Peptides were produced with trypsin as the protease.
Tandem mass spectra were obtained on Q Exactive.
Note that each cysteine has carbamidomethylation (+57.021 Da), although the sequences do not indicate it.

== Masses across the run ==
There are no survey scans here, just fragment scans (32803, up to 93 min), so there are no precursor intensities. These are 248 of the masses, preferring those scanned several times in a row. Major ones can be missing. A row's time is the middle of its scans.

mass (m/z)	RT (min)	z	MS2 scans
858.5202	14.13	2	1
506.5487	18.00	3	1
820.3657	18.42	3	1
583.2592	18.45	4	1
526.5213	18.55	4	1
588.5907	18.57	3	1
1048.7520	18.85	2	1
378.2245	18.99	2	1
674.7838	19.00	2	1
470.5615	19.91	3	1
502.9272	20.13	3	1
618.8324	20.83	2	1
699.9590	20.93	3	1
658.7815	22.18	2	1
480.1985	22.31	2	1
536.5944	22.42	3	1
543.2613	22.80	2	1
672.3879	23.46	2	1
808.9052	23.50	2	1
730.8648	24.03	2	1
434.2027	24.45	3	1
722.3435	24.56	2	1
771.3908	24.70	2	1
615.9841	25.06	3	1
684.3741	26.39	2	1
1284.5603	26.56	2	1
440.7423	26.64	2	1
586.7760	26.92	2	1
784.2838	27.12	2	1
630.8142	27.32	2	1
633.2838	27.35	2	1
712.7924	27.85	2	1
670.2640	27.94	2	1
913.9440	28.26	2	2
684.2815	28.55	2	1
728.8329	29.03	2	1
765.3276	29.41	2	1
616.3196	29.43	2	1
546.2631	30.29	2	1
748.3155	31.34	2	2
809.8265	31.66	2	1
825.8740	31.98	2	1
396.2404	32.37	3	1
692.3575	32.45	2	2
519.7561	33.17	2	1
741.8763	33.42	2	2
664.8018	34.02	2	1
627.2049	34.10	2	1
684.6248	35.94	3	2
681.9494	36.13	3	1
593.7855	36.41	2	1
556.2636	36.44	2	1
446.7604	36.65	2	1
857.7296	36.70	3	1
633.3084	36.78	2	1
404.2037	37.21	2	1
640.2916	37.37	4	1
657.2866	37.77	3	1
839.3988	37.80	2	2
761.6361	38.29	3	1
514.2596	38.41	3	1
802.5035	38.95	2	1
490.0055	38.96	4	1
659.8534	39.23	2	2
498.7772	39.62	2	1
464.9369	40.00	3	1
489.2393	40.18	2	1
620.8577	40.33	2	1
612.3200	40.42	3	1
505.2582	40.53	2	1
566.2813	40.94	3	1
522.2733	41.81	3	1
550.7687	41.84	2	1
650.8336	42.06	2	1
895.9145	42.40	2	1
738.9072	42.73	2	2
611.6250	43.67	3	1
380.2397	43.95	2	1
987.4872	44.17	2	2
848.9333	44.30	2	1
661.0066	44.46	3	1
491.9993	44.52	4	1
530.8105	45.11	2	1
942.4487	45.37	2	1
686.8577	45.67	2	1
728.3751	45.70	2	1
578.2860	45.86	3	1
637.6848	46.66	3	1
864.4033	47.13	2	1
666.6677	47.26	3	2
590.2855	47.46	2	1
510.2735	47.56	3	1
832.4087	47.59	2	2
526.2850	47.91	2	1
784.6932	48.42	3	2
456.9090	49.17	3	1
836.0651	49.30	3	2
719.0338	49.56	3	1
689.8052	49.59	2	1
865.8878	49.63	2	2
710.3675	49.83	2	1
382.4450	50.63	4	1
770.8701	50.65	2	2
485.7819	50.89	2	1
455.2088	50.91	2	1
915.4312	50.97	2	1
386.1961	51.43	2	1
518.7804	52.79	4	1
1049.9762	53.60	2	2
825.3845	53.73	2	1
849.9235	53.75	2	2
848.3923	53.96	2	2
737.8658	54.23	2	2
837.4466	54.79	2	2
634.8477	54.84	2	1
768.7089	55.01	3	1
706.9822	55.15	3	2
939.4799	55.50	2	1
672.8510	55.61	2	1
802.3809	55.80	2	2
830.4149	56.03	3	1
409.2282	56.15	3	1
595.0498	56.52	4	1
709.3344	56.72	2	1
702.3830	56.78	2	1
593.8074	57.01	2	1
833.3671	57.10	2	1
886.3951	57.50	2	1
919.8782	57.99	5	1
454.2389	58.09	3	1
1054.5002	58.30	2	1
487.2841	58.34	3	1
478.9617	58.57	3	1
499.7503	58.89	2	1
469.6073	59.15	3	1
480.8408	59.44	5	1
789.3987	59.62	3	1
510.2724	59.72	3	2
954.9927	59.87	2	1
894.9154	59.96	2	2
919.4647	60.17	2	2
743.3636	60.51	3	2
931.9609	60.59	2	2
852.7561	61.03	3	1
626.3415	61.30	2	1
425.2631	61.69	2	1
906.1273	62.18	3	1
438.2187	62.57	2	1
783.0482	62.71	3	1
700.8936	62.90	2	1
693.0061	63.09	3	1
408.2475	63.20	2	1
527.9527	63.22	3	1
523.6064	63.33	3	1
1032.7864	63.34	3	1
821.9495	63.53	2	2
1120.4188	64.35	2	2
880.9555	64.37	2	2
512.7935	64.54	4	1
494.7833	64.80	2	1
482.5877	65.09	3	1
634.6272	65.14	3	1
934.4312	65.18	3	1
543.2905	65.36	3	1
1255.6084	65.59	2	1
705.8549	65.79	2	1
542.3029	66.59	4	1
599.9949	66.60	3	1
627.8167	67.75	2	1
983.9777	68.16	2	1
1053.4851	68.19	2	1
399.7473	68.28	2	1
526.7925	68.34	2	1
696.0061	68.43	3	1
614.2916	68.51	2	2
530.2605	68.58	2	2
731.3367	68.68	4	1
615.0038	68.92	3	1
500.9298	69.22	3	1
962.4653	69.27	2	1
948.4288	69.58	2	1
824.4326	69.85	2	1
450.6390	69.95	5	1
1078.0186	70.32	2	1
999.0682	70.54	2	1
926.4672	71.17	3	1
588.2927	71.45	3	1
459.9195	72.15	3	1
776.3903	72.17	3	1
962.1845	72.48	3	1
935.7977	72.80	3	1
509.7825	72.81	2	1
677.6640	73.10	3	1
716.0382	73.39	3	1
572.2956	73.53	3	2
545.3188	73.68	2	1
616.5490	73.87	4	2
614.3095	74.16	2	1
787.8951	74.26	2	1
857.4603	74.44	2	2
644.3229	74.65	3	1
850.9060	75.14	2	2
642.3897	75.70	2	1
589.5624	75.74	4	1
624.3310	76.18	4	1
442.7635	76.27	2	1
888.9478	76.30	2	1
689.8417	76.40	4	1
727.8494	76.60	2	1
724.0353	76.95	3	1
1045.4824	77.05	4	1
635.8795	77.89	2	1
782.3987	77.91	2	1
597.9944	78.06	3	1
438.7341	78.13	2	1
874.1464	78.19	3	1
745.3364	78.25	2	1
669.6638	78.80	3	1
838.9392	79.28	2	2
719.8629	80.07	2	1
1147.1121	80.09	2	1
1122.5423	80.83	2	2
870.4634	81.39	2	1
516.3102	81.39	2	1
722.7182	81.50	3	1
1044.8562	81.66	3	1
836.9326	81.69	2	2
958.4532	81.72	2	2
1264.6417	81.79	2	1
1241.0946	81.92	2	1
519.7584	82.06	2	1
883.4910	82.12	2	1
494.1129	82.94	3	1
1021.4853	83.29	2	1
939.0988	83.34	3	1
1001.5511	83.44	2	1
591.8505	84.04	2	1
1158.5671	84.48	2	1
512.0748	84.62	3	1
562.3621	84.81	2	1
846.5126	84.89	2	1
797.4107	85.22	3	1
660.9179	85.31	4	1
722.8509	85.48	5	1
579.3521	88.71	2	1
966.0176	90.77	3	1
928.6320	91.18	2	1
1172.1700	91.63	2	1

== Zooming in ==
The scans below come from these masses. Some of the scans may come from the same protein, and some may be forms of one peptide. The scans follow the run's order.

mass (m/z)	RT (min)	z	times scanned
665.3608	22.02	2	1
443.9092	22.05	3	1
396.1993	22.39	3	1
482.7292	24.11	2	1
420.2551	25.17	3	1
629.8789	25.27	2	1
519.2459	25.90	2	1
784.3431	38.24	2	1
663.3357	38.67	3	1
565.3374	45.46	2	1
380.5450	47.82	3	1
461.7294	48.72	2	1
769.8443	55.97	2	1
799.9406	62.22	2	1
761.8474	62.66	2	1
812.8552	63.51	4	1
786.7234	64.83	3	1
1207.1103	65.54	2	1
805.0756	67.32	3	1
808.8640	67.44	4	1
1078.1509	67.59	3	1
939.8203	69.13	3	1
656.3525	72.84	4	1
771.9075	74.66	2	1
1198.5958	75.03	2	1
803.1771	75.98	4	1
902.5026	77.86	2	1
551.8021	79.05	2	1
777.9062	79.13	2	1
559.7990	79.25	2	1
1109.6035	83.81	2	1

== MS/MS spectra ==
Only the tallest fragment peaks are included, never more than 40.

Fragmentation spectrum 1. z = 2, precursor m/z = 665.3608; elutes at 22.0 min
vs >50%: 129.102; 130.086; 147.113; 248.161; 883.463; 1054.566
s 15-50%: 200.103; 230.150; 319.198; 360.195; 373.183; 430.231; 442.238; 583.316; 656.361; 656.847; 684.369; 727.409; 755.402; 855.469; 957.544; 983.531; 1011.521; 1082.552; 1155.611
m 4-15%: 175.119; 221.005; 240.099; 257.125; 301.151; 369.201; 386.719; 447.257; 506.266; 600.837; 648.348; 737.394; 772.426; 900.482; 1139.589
Sequence: ESRPLTAQQATK (almost certain)
Annotated peaks:
ion	m/z
y(1) +K	147.113
y(2) +T	248.161
y(3) +A	319.198
y(4) +Q	447.257
y(9)	957.544
y(11)(2+) +SR	600.837
b(3) +ESR	373.183
b(5) +PL	583.316
b(6) +T	684.369
b(7) +A	755.402
b(8) +Q	883.463
b(8)(2+)	442.238
b(9) +Q	1011.521
b(9)(2+)	506.266
b(10) +A	1082.552
y(1)-H2O	129.102
y(1)-NH3	130.086
y(2)-H2O	230.150
y(4)-NH3	430.231
b(7)-H2O	737.394
b(7)-H2O(2+)	369.201
a(7)	727.409
a(8)	855.469
a(9)	983.531
a(10)	1054.566
p-H2O(2+)	656.361
p-NH3(2+)	656.847
internal-AQ	200.103
internal-QQ	257.125
internal-TAQ	301.151

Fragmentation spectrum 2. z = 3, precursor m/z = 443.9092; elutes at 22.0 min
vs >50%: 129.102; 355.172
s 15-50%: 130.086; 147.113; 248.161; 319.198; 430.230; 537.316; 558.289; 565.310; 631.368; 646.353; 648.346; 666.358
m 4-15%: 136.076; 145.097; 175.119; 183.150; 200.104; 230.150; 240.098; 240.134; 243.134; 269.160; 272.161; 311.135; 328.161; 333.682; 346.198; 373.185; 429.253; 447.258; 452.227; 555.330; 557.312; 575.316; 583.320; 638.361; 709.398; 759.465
The same neutral mass as scan 1, in a different charge state and at about the same time. Recurring here: that scan's b(3), b(5), y(1), y(2), y(3) and y(4).
Sequence: ESRPLTAQQATK (almost certain)
Annotated peaks:
ion	m/z
y(1) +K	147.113
y(2) +T	248.161
y(3) +A	319.198
y(4) +Q	447.258
y(5) +Q	575.316
y(6) +A	646.353
b(3) +ESR	373.185
b(5) +PL	583.320
y(1)-H2O	129.102
y(1)-NH3	130.086
y(2)-H2O	230.150
y(4)-NH3	430.230
y(5)-NH3	558.289
b(3)-H2O	355.172
b(4)-H2O	452.227
b(5)-H2O	565.310
b(6)-H2O	666.358
b(6)-H2O(2+)	333.682
a(5)	555.330
internal-AQ	200.104
internal-AQQ	328.161

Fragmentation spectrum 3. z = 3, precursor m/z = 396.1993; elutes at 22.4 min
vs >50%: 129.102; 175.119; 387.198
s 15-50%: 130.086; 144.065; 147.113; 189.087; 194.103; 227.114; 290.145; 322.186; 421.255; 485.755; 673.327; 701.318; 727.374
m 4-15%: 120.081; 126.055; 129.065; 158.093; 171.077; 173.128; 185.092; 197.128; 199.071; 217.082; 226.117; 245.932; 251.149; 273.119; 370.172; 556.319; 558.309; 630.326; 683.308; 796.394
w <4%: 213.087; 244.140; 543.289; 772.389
Sequence: DTSRPSGVPDR (almost certain)
Annotated peaks:
ion	m/z
y(1) +R	175.119
y(2) +D	290.145
y(3) +P	387.198
y(3)(2+)	194.103
y(5) +GV	543.289
y(6) +S	630.326
y(7) +P	727.374
y(9)(2+) +SR	485.755
b(2) +DT	217.082
b(7)	701.318
y(1)-NH3	158.093
y(2)-NH3	273.119
y(3)-NH3	370.172
b(2)-H2O	199.071
b(7)-H2O	683.308
a(2)	189.087
a(7)	673.327
internal-PS	185.092
internal-VP	197.128
internal-PD	213.087
internal-SR	244.140

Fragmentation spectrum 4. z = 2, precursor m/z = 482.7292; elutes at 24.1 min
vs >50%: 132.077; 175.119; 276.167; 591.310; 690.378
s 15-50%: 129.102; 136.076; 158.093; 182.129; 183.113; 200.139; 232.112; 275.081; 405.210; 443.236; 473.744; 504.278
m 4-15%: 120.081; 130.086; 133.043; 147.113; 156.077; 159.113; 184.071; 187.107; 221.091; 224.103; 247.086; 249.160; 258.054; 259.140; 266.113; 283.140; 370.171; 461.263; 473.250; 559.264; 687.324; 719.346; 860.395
Sequence: NCVSVETR (almost certain)
Annotated peaks:
ion	m/z
y(1) +R	175.119
y(2) +T	276.167
y(3) +E	405.210
y(4) +V	504.278
y(5) +S	591.310
y(6) +V	690.378
b(2) +NC	275.081
y(1)-NH3	158.093
y(2)-NH3	259.140
b(2)-NH3	258.054
a(2)	247.086
internal-VS-CO	159.113
internal-VS	187.107
imm. C(cam)	133.043

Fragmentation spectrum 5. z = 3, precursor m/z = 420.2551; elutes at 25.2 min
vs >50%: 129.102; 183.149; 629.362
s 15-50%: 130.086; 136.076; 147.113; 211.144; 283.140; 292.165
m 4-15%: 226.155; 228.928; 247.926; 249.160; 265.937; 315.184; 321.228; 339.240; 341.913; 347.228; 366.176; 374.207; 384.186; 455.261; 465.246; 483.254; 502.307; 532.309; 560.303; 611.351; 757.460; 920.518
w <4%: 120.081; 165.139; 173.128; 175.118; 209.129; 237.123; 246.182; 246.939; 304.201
Sequence: KPIYKPGQTVK (almost certain)
Annotated peaks:
ion	m/z
y(1) +K	147.113
y(2) +V	246.182
y(3) +T	347.228
y(5) +GQ	532.309
y(6) +P	629.362
y(6)(2+)	315.184
y(7) +K	757.460
y(8) +Y	920.518
b(2) +KP	226.155
b(3) +I	339.240
b(4) +Y	502.307
y(1)-H2O	129.102
y(1)-NH3	130.086
y(6)-H2O	611.351
b(2)-NH3	209.129
b(3)-H2O	321.228
internal-PGQ	283.140
internal-PIY	374.207
internal-PGQT	384.186
internal-PGQTV	483.254
imm. Y	136.076

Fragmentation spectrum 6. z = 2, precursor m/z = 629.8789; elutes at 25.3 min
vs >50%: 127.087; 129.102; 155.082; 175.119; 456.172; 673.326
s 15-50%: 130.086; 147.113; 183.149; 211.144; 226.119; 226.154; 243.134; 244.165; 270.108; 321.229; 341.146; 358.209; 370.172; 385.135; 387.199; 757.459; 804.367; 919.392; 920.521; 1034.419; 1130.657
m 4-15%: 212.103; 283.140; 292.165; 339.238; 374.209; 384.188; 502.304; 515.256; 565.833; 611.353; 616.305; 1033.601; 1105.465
The same neutral mass as scan 5, at another charge and at about the same time. The peaks in common include scan 5's b(2), b(3), b(4), y(1), y(7) and y(8).
Sequence: KPIYKPGQTVK (almost certain)
Annotated peaks:
ion	m/z
y(1) +K	147.113
y(7)	757.459
y(8) +Y	920.521
y(9) +I	1033.601
y(10) +P	1130.657
y(10)(2+)	565.833
b(2) +KP	226.154
b(3) +I	339.238
b(4) +Y	502.304
y(1)-H2O	129.102
y(1)-NH3	130.086
y(6)-H2O	611.353
b(3)-H2O	321.229

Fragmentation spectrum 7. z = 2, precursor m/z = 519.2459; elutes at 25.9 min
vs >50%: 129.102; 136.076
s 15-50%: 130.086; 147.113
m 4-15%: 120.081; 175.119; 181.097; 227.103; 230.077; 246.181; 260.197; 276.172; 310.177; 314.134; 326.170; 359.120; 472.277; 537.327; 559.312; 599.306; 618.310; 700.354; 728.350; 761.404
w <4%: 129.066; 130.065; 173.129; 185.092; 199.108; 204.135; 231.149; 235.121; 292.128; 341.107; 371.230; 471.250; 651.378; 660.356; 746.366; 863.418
Sequence: GAYQNDEIK (highly likely)
Annotated peaks:
ion	m/z
y(1) +K	147.113
y(2) +I	260.197
y(5) +NDE	618.310
y(6) +Q	746.366
b(2) +GA	129.066
b(3) +Y	292.128
y(1)-H2O	129.102
y(1)-NH3	130.086
y(3)-H2O	371.230
internal-NDE-H2O	341.107
internal-NDE	359.120
imm. Y	136.076

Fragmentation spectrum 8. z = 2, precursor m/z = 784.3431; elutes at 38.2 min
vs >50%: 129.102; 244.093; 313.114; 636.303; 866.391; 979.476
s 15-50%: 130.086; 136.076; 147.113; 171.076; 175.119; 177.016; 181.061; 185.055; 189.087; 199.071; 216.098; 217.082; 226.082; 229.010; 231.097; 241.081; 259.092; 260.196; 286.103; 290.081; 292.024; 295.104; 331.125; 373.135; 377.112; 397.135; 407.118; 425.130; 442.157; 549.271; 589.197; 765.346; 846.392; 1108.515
Sequence: ESNEELTESCEIK (almost certain)
Annotated peaks:
ion	m/z
y(1) +K	147.113
y(2) +I	260.196
y(4) +CE	549.271
y(5) +S	636.303
y(6) +E	765.346
y(7) +T	866.391
y(8) +L	979.476
y(9) +E	1108.515
b(2) +ES	217.082
b(3) +N	331.125
y(1)-H2O	129.102
y(1)-NH3	130.086
b(2)-H2O	199.071
b(3)-H2O	313.114
b(4)-H2O	442.157
a(2)	189.087
internal-NE-CO	216.098
internal-NE-H2O	226.082
internal-TE	231.097
internal-EE-H2O	241.081
internal-NE	244.093
internal-EE	259.092
internal-CE	290.081
internal-NEE	373.135
internal-ESC	377.112

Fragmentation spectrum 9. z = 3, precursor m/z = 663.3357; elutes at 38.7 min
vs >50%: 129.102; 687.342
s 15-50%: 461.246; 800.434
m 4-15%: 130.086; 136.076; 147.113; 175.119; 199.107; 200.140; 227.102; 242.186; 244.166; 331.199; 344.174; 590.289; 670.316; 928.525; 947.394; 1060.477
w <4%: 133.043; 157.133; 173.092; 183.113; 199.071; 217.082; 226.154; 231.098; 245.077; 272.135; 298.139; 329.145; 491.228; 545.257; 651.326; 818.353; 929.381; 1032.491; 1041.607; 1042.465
Sequence: KATEDEGSELKIPEATNR (almost certain)
Annotated peaks:
ion	m/z
y(1) +R	175.119
y(4) +ATN	461.246
y(5) +E	590.289
y(6) +P	687.342
y(6)(2+)	344.174
y(7) +I	800.434
y(8) +K	928.525
y(9) +L	1041.607
b(2) +KA	200.140
b(5) +TED	545.257
b(8) +EGS	818.353
b(9) +E	947.394
b(10) +L	1060.477
y(2)-NH3	272.135
y(6)-NH3	670.316
b(2)-NH3	183.113
b(9)-H2O	929.381
b(10)-H2O	1042.465
a(10)	1032.491
internal-AT	173.092
internal-SE-H2O	199.071
internal-PE-CO	199.107
internal-SE	217.082
internal-PE	227.102
internal-TE	231.098
internal-LK	242.186
internal-ED	245.077
internal-PEA	298.139

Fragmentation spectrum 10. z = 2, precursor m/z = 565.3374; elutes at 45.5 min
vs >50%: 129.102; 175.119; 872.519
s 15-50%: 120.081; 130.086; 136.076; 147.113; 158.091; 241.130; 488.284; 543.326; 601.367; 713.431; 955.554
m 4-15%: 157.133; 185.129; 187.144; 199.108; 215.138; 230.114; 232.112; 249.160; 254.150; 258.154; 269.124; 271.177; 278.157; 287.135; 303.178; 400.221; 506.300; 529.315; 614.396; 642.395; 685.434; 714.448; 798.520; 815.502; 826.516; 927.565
Sequence: TRGTLLALER (almost certain)
Annotated peaks:
ion	m/z
y(1) +R	175.119
y(4) +ALE	488.284
y(5) +L	601.367
y(6) +L	714.448
y(7) +T	815.502
y(8) +G	872.519
b(2) +TR	258.154
b(5) +GTL	529.315
b(6) +L	642.395
b(7) +A	713.431
b(8) +L	826.516
b(9) +E	955.554
y(1)-NH3	158.091
y(2)-NH3	287.135
y(3)-NH3	400.221
y(9)-NH3(2+)	506.300
b(2)-NH3	241.130
a(6)	614.396
a(7)	685.434
a(8)	798.520
a(9)	927.565
internal-LA-CO	157.133
internal-LA	185.129
internal-TL-CO	187.144
internal-TL	215.138

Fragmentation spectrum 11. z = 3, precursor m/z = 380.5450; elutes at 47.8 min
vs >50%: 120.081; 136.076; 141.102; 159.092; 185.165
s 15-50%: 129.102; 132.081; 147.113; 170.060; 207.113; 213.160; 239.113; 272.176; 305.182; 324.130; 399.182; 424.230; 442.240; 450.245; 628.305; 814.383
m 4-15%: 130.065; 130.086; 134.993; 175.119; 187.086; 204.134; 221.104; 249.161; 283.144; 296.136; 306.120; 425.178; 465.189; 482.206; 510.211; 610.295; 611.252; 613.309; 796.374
Sequence: LVLWGEHTGK (almost certain)
Annotated peaks:
ion	m/z
y(1) +K	147.113
y(2) +G	204.134
y(3) +T	305.182
y(4) +H	442.240
y(6) +GE	628.305
y(7) +W	814.383
b(2) +LV	213.160
y(1)-H2O	129.102
y(1)-NH3	130.086
y(4)-H2O	424.230
y(6)-H2O	610.295
y(7)-H2O	796.374
y(7)-NH3(2+)	399.182
a(2)	185.165
internal-HT-H2O	221.104
internal-HT	239.113
internal-HTG	296.136
internal-GEH-H2O	306.120
internal-GEH	324.130
internal-GEHT	425.178
internal-WGEH	510.211
imm. W	159.092

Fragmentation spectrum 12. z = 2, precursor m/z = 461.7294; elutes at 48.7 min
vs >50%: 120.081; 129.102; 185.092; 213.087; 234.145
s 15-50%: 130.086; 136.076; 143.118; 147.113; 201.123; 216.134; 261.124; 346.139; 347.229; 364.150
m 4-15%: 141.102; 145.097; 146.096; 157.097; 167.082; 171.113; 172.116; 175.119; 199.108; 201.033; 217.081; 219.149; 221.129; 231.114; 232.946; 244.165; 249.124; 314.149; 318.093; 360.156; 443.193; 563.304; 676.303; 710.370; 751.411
Sequence: [Delta:H(2)C(2)]-ADFTDISK (highly likely)
Annotated peaks:
ion	m/z
y(1) +K	147.113
y(2) +S	234.145
y(3) +I	347.229
y(5) +TD	563.304
y(6) +F	710.370
b(2) +[Delta:H(2)C(2)]-AD	213.087
b(3) +F	360.156
y(1)-H2O	129.102
y(1)-NH3	130.086
y(2)-H2O	216.134
b(4)-H2O	443.193
a(2)	185.092
internal-IS	201.123
internal-TD	217.081
internal-FT-CO	221.129
internal-FT-H2O	231.114
internal-FT	249.124
internal-DFT-H2O	346.139
internal-DFT	364.150
imm. F	120.081

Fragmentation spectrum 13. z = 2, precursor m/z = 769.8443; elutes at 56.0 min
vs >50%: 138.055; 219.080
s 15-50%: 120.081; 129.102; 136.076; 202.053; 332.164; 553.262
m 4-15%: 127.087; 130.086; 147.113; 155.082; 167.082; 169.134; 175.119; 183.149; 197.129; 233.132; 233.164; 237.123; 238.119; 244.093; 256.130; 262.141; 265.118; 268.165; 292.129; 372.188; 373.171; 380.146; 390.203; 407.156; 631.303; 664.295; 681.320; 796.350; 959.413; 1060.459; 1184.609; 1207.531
Sequence: AM[Oxidation]LFTYDQYQDK (almost certain)
Annotated peaks:
ion	m/z
y(1) +K	147.113
y(2) +D	262.141
y(3) +Q	390.203
y(4) +Y	553.262
y(5) +Q	681.320
y(6) +D	796.350
y(7) +Y	959.413
y(8) +T	1060.459
y(9) +F	1207.531
b(2) +AM[Oxidation]	219.080
b(3) +L	332.164
y(1)-H2O	129.102
y(1)-NH3	130.086
y(3)-H2O	372.188
y(3)-NH3	373.171
y(5)-NH3	664.295
b(2)-CH4SO	155.082
b(3)-CH4SO	268.165
internal-TY-CO	237.123
internal-DQ	244.093
internal-TY	265.118
internal-QY	292.129
internal-TYD	380.146
internal-YDQ	407.156
imm. F	120.081
imm. Y	136.076

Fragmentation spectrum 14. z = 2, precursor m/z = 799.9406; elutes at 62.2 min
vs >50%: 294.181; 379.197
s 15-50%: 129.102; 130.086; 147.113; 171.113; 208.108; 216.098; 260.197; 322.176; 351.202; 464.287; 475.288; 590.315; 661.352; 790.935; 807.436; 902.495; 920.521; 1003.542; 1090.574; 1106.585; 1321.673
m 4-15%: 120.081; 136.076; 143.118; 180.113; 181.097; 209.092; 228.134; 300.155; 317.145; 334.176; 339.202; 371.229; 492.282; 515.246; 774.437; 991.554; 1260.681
Sequence: QPLGLSTGAIADSQIK (almost certain)
Annotated peaks:
ion	m/z
y(1) +K	147.113
y(2) +I	260.197
y(4) +SQ	475.288
y(5) +D	590.315
y(6) +A	661.352
y(7) +I	774.437
y(9) +GA	902.495
y(10) +T	1003.542
y(11) +S	1090.574
y(13) +GL	1260.681
b(3) +QPL	339.202
y(1)-H2O	129.102
y(1)-NH3	130.086
y(3)-NH3	371.229
b(2)-H2O	208.108
b(2)-NH3	209.092
b(3)-NH3	322.176
b(4)-NH3	379.197
b(5)-NH3	492.282
b(9)-H2O	807.436
b(10)-H2O	920.521
b(11)-H2O	991.554
b(12)-H2O	1106.585
b(14)-H2O	1321.673
p-H2O(2+)	790.935
internal-LG-CO	143.118
internal-LG	171.113
internal-SQ	216.098
internal-IAD	300.155
internal-STGA	317.145

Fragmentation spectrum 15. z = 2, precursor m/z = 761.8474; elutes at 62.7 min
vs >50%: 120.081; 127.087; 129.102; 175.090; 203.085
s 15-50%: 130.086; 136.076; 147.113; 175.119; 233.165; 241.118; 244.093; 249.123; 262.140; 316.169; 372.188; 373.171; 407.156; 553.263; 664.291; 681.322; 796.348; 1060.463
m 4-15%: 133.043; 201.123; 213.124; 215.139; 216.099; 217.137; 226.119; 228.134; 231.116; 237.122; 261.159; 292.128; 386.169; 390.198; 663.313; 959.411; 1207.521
Compared with scan 13, this peptide measures about 15.99 Da lighter. Shared peaks include that scan's y(2), y(3), y(4), y(5), y(6), y(7), y(8) and y(9). Shifted by that mass: scan 13's b(2) to 203.085, b(3) to 316.169.
Sequence: AMLFTYDQYQDK (almost certain)
Annotated peaks:
ion	m/z
y(1) +K	147.113
y(2) +D	262.140
y(3) +Q	390.198
y(4) +Y	553.263
y(5) +Q	681.322
y(6) +D	796.348
y(7) +Y	959.411
y(8) +T	1060.463
y(9) +F	1207.521
b(2) +AM	203.085
b(3) +L	316.169
y(1)-H2O	129.102
y(1)-NH3	130.086
y(3)-H2O	372.188
y(3)-NH3	373.171
y(5)-H2O	663.313
y(5)-NH3	664.291
a(2)	175.090
internal-DQ-CO	216.099
internal-LF-CO	233.165
internal-DQ	244.093
internal-FT	249.123
internal-LF	261.159
internal-QY	292.128
internal-YDQ	407.156
imm. F	120.081
imm. Y	136.076

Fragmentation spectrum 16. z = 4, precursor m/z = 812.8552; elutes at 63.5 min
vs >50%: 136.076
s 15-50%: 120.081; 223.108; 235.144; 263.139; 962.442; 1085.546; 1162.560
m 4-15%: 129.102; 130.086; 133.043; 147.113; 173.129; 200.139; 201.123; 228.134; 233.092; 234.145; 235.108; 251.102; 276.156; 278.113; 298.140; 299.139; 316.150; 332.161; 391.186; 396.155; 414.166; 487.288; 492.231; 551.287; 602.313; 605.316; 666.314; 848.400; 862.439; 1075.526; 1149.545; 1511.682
Sequence: VYSYYN[Deamidated]LEETCTQFYHPEKEDGM[Oxidation]LSK (about even); VYSYYNLEETCTQ[Deamidated]FYHPEKEDGM[Oxidation]LSK (less likely)
Annotated peaks for the first candidate:
ion	m/z
y(1) +K	147.113
y(2) +S	234.145
y(5) +GM[Oxidation]L	551.287
y(6) +D	666.314
y(10)	1149.545
b(2) +VY	263.139
y(1)-H2O	129.102
y(1)-NH3	130.086
y(5)-CH4SO	487.288
y(6)-CH4SO	602.313
y(10)-CH4SO	1085.546
b(3)-H2O	332.161
a(2)	235.144
internal-LS-CO	173.129
internal-LS	201.123
internal-YS-CO	223.108
internal-YS-H2O	233.092
internal-YS	251.102
internal-YSY-H2O	396.155
internal-YSY	414.166
imm. F	120.081
imm. C(cam)	133.043
imm. Y	136.076

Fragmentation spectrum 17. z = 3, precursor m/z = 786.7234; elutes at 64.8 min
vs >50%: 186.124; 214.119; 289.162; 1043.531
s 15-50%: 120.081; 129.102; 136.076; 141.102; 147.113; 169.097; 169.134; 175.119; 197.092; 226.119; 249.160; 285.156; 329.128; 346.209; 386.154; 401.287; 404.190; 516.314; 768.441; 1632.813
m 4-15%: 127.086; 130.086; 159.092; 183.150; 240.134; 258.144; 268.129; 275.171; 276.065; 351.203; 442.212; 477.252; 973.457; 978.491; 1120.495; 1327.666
Sequence: NVAPACLPQKDWAESTLMAQK (highly likely)
Annotated peaks:
ion	m/z
y(1) +K	147.113
y(2) +Q	275.171
y(3) +A	346.209
y(4) +M	477.252
y(9)	978.491
y(14)	1632.813
b(2) +NV	214.119
b(3) +A	285.156
y(1)-H2O	129.102
y(1)-NH3	130.086
y(2)-NH3	258.144
b(2)-NH3	197.092
b(3)-NH3	268.129
a(2)	186.124
internal-APA	240.134
internal-PAC	329.128
internal-PACL	442.212
imm. W	159.092

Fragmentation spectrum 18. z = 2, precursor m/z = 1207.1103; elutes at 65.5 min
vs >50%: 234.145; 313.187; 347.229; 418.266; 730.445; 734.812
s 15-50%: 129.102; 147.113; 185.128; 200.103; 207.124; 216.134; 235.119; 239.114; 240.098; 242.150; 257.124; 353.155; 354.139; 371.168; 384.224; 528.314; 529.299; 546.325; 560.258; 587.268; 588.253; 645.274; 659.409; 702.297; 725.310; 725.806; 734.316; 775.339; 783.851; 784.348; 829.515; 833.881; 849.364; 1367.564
Sequence: QQNPHGGFSSTQDTVVALQALSK (highly likely)
Annotated peaks:
ion	m/z
y(1) +K	147.113
y(2) +S	234.145
y(3) +L	347.229
y(4) +A	418.266
y(5) +Q	546.325
y(6) +L	659.409
y(7) +A	730.445
y(8) +V	829.515
b(2) +QQ	257.124
b(3) +N	371.168
y(1)-H2O	129.102
y(2)-H2O	216.134
y(5)-H2O	528.314
y(5)-NH3	529.299
b(2)-H2O	239.114
b(2)-NH3	240.098
b(3)-H2O	353.155
b(3)-NH3	354.139
b(5)-H2O	587.268
b(5)-NH3	588.253
b(6)-NH3	645.274
b(7)-NH3	702.297
b(8)-NH3	849.364
b(13)-NH3	1367.564
b(14)-H2O(2+)	734.316
b(14)-NH3(2+)	734.812
b(15)-H2O(2+)	783.851
b(15)-NH3(2+)	784.348
b(16)-NH3(2+)	833.881
internal-AL	185.128
internal-QA	200.103
internal-PH-CO	207.124
internal-PH	235.119
internal-LQ	242.150
internal-ALQ	313.187
internal-ALQA	384.224

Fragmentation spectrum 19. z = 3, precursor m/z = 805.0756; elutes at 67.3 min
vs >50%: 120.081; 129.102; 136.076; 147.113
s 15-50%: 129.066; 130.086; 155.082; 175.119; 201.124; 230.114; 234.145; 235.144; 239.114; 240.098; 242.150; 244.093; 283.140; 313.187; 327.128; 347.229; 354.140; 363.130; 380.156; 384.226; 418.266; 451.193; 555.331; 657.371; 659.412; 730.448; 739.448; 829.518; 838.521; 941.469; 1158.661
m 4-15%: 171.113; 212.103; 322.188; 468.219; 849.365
Same neutral mass as scan 18, at another charge, but 2 min later. The peaks in common include that scan's y(1), y(2), y(3), y(4), y(6), y(7) and y(8).
Sequence: QQNPHGGFSSTQDTVVALQALSK (highly likely)
Annotated peaks:
ion	m/z
y(1) +K	147.113
y(2) +S	234.145
y(3) +L	347.229
y(4) +A	418.266
y(6) +LQ	659.412
y(7) +A	730.448
y(8) +V	829.518
b(4)	468.219
y(1)-H2O	129.102
y(1)-NH3	130.086
y(4)-NH3(2+)	201.124
b(2)-H2O	239.114
b(2)-NH3	240.098
b(3)-NH3	354.140
b(4)-NH3	451.193
b(8)-NH3	849.365
internal-VA	171.113
internal-NP	212.103
internal-TQ	230.114
internal-LQ	242.150
internal-QD	244.093
internal-ALQ	313.187
internal-ALQA	384.226
imm. F	120.081

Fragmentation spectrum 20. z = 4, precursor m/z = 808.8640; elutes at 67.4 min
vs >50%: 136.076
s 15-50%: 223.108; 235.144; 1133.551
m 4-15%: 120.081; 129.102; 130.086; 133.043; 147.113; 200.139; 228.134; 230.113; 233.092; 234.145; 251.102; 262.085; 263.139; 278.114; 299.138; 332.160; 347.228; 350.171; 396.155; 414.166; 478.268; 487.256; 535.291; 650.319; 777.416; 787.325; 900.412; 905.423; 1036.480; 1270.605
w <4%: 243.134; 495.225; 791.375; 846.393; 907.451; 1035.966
Sequence: VYSYYNLEETCTQFYHPEKEDGMLSK picked at isotope +1 (almost certain)
Annotated peaks:
ion	m/z
y(1) +K	147.113
y(2) +S	234.145
y(3) +L	347.228
y(4) +M	478.268
y(5) +G	535.291
y(6) +D	650.319
y(8) +KE	907.451
y(10) +PE	1133.551
y(11) +H	1270.605
y(15)(2+)	905.423
y(17)(2+) +TC	1035.966
b(2) +VY	263.139
b(3) +S	350.171
y(1)-H2O	129.102
y(1)-NH3	130.086
y(14)-NH3(2+)	846.393
b(3)-H2O	332.160
b(4)-H2O	495.225
a(2)	235.144
internal-NL-CO	200.139
internal-YS-CO	223.108
internal-NL	228.134
internal-TQ	230.113
internal-YS-H2O	233.092
internal-LE	243.134
internal-YS	251.102
internal-TC	262.085
internal-YN	278.114
internal-YSY-H2O	396.155
internal-YSY	414.166
imm. F	120.081
imm. C(cam)	133.043
imm. Y	136.076

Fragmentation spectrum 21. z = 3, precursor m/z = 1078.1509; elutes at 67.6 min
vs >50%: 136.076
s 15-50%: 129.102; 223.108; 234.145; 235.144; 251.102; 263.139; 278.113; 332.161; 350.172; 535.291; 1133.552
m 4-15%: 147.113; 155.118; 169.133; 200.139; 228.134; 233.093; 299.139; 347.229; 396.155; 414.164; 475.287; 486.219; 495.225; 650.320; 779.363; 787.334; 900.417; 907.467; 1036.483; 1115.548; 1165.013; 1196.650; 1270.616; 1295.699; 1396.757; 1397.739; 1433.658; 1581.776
Sequence: VYSYYNLEETCTQFYHPEKEDGMLSK picked at isotope +1 (almost certain)
Annotated peaks:
ion	m/z
y(1) +K	147.113
y(2) +S	234.145
y(3) +L	347.229
y(5) +GM	535.291
y(6) +D	650.320
y(7) +E	779.363
y(8) +K	907.467
y(10) +PE	1133.552
y(11) +H	1270.616
y(12) +Y	1433.658
y(19)(2+)	1165.013
b(2) +VY	263.139
b(3) +S	350.172
y(1)-H2O	129.102
y(10)-H2O	1115.548
b(3)-H2O	332.161
b(4)-H2O	495.225
a(2)	235.144
internal-NL-CO	200.139
internal-YS-CO	223.108
internal-NL	228.134
internal-YS-H2O	233.093
internal-YS	251.102
internal-YN	278.113
internal-YSY-H2O	396.155
internal-YSY	414.164
internal-NLEE	486.219
imm. Y	136.076

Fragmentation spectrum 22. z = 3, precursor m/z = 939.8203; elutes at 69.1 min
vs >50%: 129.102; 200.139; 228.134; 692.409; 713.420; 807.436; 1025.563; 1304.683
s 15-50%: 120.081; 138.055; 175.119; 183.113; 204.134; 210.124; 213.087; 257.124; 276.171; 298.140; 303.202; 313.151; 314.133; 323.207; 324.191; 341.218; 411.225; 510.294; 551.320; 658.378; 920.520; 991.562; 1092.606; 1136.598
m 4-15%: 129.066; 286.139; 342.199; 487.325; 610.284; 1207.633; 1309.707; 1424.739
Sequence: FKPTLSQQQQAAGQPDTALN[Deamidated]GSFIIR (highly likely)
Annotated peaks:
ion	m/z
y(1) +R	175.119
y(6)	692.409
y(7) +N[Deamidated]	807.436
y(8) +L	920.520
y(9) +A	991.562
y(10) +T	1092.606
y(11) +D	1207.633
y(12) +P	1304.683
b(2) +FK	276.171
internal-AGQ	257.124
internal-LN[Deamidated]G	286.139
internal-PDT	314.133
imm. F	120.081

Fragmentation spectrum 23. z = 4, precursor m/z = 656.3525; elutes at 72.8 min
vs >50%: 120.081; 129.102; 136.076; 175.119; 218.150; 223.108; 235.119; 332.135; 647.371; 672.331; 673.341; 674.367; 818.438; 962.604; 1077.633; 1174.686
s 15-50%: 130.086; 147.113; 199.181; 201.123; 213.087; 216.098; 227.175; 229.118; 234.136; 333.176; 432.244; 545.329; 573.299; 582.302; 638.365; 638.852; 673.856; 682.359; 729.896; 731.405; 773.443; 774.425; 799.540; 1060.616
Sequence: YGLHNLQISHLSIASSQVELVDAK (highly likely)
Annotated peaks:
ion	m/z
y(1) +K	147.113
y(2) +A	218.150
y(3) +D	333.176
y(4) +V	432.244
y(5) +L	545.329
y(6) +E	674.367
y(7) +V	773.443
y(13)(2+)	673.856
b(10)(2+)	582.302
b(11)(2+) +L	638.852
b(12)(2+) +S	682.359
b(14)(2+) +IA	774.425
y(1)-H2O	129.102
y(1)-NH3	130.086
y(2)-NH3	201.123
b(10)-H2O(2+)	573.299
b(13)-H2O(2+)	729.896
imm. Y	136.076

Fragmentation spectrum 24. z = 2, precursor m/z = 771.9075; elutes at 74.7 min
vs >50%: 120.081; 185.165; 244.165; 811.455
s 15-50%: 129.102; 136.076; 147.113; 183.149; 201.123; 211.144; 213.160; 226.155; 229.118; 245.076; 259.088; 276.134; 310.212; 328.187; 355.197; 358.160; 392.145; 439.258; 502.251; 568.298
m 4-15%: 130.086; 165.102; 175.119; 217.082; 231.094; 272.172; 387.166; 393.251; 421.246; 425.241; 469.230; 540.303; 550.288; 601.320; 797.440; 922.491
Sequence: unassigned

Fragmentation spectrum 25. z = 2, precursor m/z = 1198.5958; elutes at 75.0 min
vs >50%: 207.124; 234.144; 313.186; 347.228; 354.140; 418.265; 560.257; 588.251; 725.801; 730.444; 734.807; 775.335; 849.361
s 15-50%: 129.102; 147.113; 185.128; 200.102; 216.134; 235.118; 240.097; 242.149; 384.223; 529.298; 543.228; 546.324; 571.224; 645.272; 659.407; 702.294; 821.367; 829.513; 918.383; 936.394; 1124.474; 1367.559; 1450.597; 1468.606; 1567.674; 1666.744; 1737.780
Against scan 19, this peptide measures about 17.03 Da lighter. Shared peaks include scan 19's y(1), y(2), y(3), y(4), y(6), y(7) and y(8).
Sequence: [Gln->pyro-Glu]-QQNPHGGFSSTQDTVVALQALSK (almost certain)
Annotated peaks:
ion	m/z
y(1) +K	147.113
y(2) +S	234.144
y(3) +L	347.228
y(4) +A	418.265
y(5) +Q	546.324
y(6) +L	659.407
y(7) +A	730.444
y(8) +V	829.513
b(2) +[Gln->pyro-Glu]-QQ	240.097
b(3) +N	354.140
b(5) +PH	588.251
b(6) +G	645.272
b(7) +G	702.294
b(8) +F	849.361
b(9) +S	936.394
b(11) +ST	1124.474
b(13) +QD	1367.559
b(14) +T	1468.606
b(14)(2+)	734.807
b(15) +V	1567.674
b(16) +V	1666.744
b(17) +A	1737.780
y(1)-H2O	129.102
y(2)-H2O	216.134
y(5)-NH3	529.298
b(5)-NH3	571.224
b(9)-H2O	918.383
b(14)-H2O	1450.597
b(14)-H2O(2+)	725.801
b(15)-H2O(2+)	775.335
a(5)	560.257
a(8)	821.367
internal-AL	185.128
internal-QA	200.102
internal-PH-CO	207.124
internal-PH	235.118
internal-LQ	242.149
internal-ALQ	313.186
internal-ALQA	384.223

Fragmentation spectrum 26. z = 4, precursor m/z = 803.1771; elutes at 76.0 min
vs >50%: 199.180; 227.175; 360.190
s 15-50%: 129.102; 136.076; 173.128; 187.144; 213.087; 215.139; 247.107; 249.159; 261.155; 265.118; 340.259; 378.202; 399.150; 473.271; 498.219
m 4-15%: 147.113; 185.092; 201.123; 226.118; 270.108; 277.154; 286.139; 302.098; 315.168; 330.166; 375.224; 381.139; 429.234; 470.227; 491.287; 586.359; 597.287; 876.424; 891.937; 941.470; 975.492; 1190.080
Sequence: LLIYTILPDGEVVGDSEKYKVENCLVNK picked at isotope +1 (highly likely)
Annotated peaks:
ion	m/z
y(1) +K	147.113
y(2) +N	261.155
y(7)	876.424
y(8) +V	975.492
y(15)(2+)	891.937
y(16)(2+) +V	941.470
y(21)(2+)	1190.080
b(2) +LL	227.175
b(3) +I	340.259
y(1)-H2O	129.102
b(5)-H2O	586.359
a(2)	199.180
internal-PD-CO	185.092
internal-TI-CO	187.144
internal-PD	213.087
internal-TI	215.139
internal-YT-H2O	247.107
internal-IY-CO	249.159
internal-YT	265.118
internal-PDG	270.108
internal-IY	277.154
internal-GEV	286.139
internal-DGE	302.098
internal-IYT-H2O	360.190
internal-IYT	378.202
internal-PDGE	399.150
internal-LIYT	491.287
internal-PDGEV	498.219
internal-PDGEVV	597.287
imm. Y	136.076

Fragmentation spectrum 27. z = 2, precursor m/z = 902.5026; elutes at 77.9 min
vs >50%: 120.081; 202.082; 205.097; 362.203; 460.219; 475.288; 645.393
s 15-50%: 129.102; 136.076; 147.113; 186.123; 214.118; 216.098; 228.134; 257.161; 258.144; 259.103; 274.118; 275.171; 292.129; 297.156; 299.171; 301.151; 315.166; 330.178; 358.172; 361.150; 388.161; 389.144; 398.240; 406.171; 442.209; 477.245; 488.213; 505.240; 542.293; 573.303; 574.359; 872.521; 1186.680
Sequence: FGSNVLNSINIAVLSQK (almost certain)
Annotated peaks:
ion	m/z
y(1) +K	147.113
y(2) +Q	275.171
y(3) +S	362.203
y(4) +L	475.288
y(5) +V	574.359
y(6) +A	645.393
y(8) +NI	872.521
y(11) +NSI	1186.680
b(2) +FG	205.097
b(3) +S	292.129
b(4) +N	406.171
b(5) +V	505.240
y(1)-H2O	129.102
y(2)-H2O	257.161
y(2)-NH3	258.144
b(3)-H2O	274.118
b(4)-H2O	388.161
b(4)-NH3	389.144
b(5)-NH3	488.213
a(5)	477.245
internal-NV-CO	186.123
internal-SN	202.082
internal-NV	214.118
internal-SQ	216.098
internal-LN	228.134
internal-GSN	259.103
internal-LNS-H2O	297.156
internal-NIA	299.171
internal-SNV	301.151
internal-LNS	315.166
internal-GSNV	358.172
internal-NIAV	398.240
imm. F	120.081

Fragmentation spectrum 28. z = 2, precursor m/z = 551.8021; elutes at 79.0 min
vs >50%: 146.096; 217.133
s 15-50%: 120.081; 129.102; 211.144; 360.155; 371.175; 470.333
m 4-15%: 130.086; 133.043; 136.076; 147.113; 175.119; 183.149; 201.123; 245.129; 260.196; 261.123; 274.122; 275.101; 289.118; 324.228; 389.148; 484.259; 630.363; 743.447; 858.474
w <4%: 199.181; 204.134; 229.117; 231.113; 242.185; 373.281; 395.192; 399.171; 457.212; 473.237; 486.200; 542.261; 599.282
Sequence: [Delta:H(2)C(2)]-AFDLCPLLK (highly likely)
Annotated peaks:
ion	m/z
y(1) +K	147.113
y(2) +L	260.196
y(3) +L	373.281
y(4) +P	470.333
y(5) +C	630.363
y(6) +L	743.447
y(7) +D	858.474
b(2) +[Delta:H(2)C(2)]-AF	245.129
b(3) +D	360.155
b(4) +L	473.237
y(1)-H2O	129.102
y(1)-NH3	130.086
y(2)-H2O	242.185
a(2)	217.133
internal-PL-CO	183.149
internal-DL-CO	201.123
internal-PL	211.144
internal-DL	229.117
internal-LC	274.122
internal-PLL	324.228
internal-LCP	371.175
internal-DLC	389.148
internal-LCPL	484.259
internal-DLCP	486.200
imm. F	120.081
imm. C(cam)	133.043

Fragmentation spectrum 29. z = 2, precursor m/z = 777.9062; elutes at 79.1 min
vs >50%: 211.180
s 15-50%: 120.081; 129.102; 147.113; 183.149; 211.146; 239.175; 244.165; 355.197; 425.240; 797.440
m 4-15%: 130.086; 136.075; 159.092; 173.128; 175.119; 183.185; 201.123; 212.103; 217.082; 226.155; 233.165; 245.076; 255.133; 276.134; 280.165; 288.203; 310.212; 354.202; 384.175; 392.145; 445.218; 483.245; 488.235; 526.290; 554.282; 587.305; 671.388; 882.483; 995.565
Sequence: [Delta:H(2)C(2)]-VLDEFQPLVDEPK (highly likely)
Annotated peaks:
ion	m/z
y(1) +K	147.113
y(2) +P	244.165
y(4) +DE	488.235
y(5) +V	587.305
y(7) +PL	797.440
b(2) +[Delta:H(2)C(2)]-VL	239.175
b(3) +D	354.202
b(4) +E	483.245
y(1)-H2O	129.102
y(1)-NH3	130.086
y(2)-H2O	226.155
y(3)-H2O	355.197
a(2)	211.180
internal-DE-CO	217.082
internal-DE	245.076
internal-FQ	276.134
internal-PLV	310.212
internal-DEF	392.145
internal-PLVD	425.240
internal-PLVDE	554.282
imm. F	120.081

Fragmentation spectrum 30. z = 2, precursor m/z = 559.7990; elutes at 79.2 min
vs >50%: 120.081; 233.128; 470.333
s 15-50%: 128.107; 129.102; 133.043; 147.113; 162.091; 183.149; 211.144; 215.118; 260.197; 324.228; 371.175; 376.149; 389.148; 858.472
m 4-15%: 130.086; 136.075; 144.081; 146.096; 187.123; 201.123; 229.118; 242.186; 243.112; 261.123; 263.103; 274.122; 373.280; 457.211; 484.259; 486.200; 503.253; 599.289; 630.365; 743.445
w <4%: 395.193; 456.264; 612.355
Relative to scan 28, this peptide measures about 15.99 Da heavier. Recurring here: scan 28's y(1), y(2), y(3), y(4), y(5), y(6) and y(7). Shifted by that mass: that scan's b(2) to 261.123, b(3) to 376.149.
Sequence: [Acetyl]-AFDLCPLLK (highly likely)
Annotated peaks:
ion	m/z
y(1) +K	147.113
y(2) +L	260.197
y(3) +L	373.280
y(4) +P	470.333
y(5) +C	630.365
y(6) +L	743.445
y(7) +D	858.472
b(2) +[Acetyl]-AF	261.123
b(3) +D	376.149
y(1)-H2O	129.102
y(1)-NH3	130.086
y(2)-H2O	242.186
b(2)-H2O	243.112
a(2)	233.128
internal-PL-CO	183.149
internal-DL-CO	201.123
internal-PL	211.144
internal-DL	229.118
internal-FD	263.103
internal-LC	274.122
internal-PLL	324.228
internal-LCP	371.175
internal-DLC	389.148
internal-LCPL	484.259
internal-DLCP	486.200
imm. F	120.081
imm. C(cam)	133.043

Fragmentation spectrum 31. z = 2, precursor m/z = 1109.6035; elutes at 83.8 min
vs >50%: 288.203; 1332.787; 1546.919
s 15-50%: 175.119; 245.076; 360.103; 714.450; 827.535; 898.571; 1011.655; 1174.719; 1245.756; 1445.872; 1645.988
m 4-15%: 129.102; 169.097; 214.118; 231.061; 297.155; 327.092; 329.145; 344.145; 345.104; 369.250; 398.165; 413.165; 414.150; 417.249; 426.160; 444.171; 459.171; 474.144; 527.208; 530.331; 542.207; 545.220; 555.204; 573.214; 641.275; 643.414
Sequence: GGVDDEVTLSAYIAIALLEIR (almost certain)
Annotated peaks:
ion	m/z
y(1) +R	175.119
y(2) +I	288.203
y(3) +E	417.249
y(4) +L	530.331
y(5) +L	643.414
y(6) +A	714.450
y(7) +I	827.535
y(8) +A	898.571
y(9) +I	1011.655
y(10) +Y	1174.719
y(11) +A	1245.756
y(12) +S	1332.787
y(13) +L	1445.872
y(14) +T	1546.919
y(15) +V	1645.988
b(3) +GGV	214.118
b(4) +D	329.145
b(5) +D	444.171
b(6) +E	573.214
b(5)-H2O	426.160
b(6)-H2O	555.204
a(6)	545.220
internal-DD	231.061
internal-DE	245.076
internal-DEV	344.145
internal-DDE	360.103
internal-IAIA	369.250
internal-VDDE	459.171

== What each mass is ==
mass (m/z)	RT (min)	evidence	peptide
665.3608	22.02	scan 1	ESRPLTAQQATK
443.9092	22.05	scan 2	ESRPLTAQQATK
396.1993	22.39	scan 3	DTSRPSGVPDR
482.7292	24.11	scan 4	NCVSVETR
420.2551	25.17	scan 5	KPIYKPGQTVK
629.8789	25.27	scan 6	KPIYKPGQTVK
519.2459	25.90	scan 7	GAYQNDEIK
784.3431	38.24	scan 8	ESNEELTESCEIK
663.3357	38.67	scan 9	KATEDEGSELKIPEATNR
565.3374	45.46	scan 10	TRGTLLALER
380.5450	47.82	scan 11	LVLWGEHTGK
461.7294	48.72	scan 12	[Delta:H(2)C(2)]-ADFTDISK
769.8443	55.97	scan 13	AM[Oxidation]LFTYDQYQDK
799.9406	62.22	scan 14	QPLGLSTGAIADSQIK
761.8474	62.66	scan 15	AMLFTYDQYQDK
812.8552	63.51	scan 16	VYSYYN[Deamidated]LEETCTQFYHPEKEDGM[Oxidation]LSK (only a guess)
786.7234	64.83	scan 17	NVAPACLPQKDWAESTLMAQK
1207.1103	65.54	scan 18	QQNPHGGFSSTQDTVVALQALSK
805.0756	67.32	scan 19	QQNPHGGFSSTQDTVVALQALSK
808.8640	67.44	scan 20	VYSYYNLEETCTQFYHPEKEDGMLSK picked at isotope +1
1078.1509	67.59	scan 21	VYSYYNLEETCTQFYHPEKEDGMLSK picked at isotope +1
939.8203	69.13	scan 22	FKPTLSQQQQAAGQPDTALN[Deamidated]GSFIIR
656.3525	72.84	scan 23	YGLHNLQISHLSIASSQVELVDAK
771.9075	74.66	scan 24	unlabelled
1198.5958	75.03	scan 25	[Gln->pyro-Glu]-QQNPHGGFSSTQDTVVALQALSK
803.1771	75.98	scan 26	LLIYTILPDGEVVGDSEKYKVENCLVNK picked at isotope +1
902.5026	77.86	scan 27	FGSNVLNSINIAVLSQK
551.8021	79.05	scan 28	[Delta:H(2)C(2)]-AFDLCPLLK
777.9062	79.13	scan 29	[Delta:H(2)C(2)]-VLDEFQPLVDEPK
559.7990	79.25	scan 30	[Acetyl]-AFDLCPLLK
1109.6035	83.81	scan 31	GGVDDEVTLSAYIAIALLEIR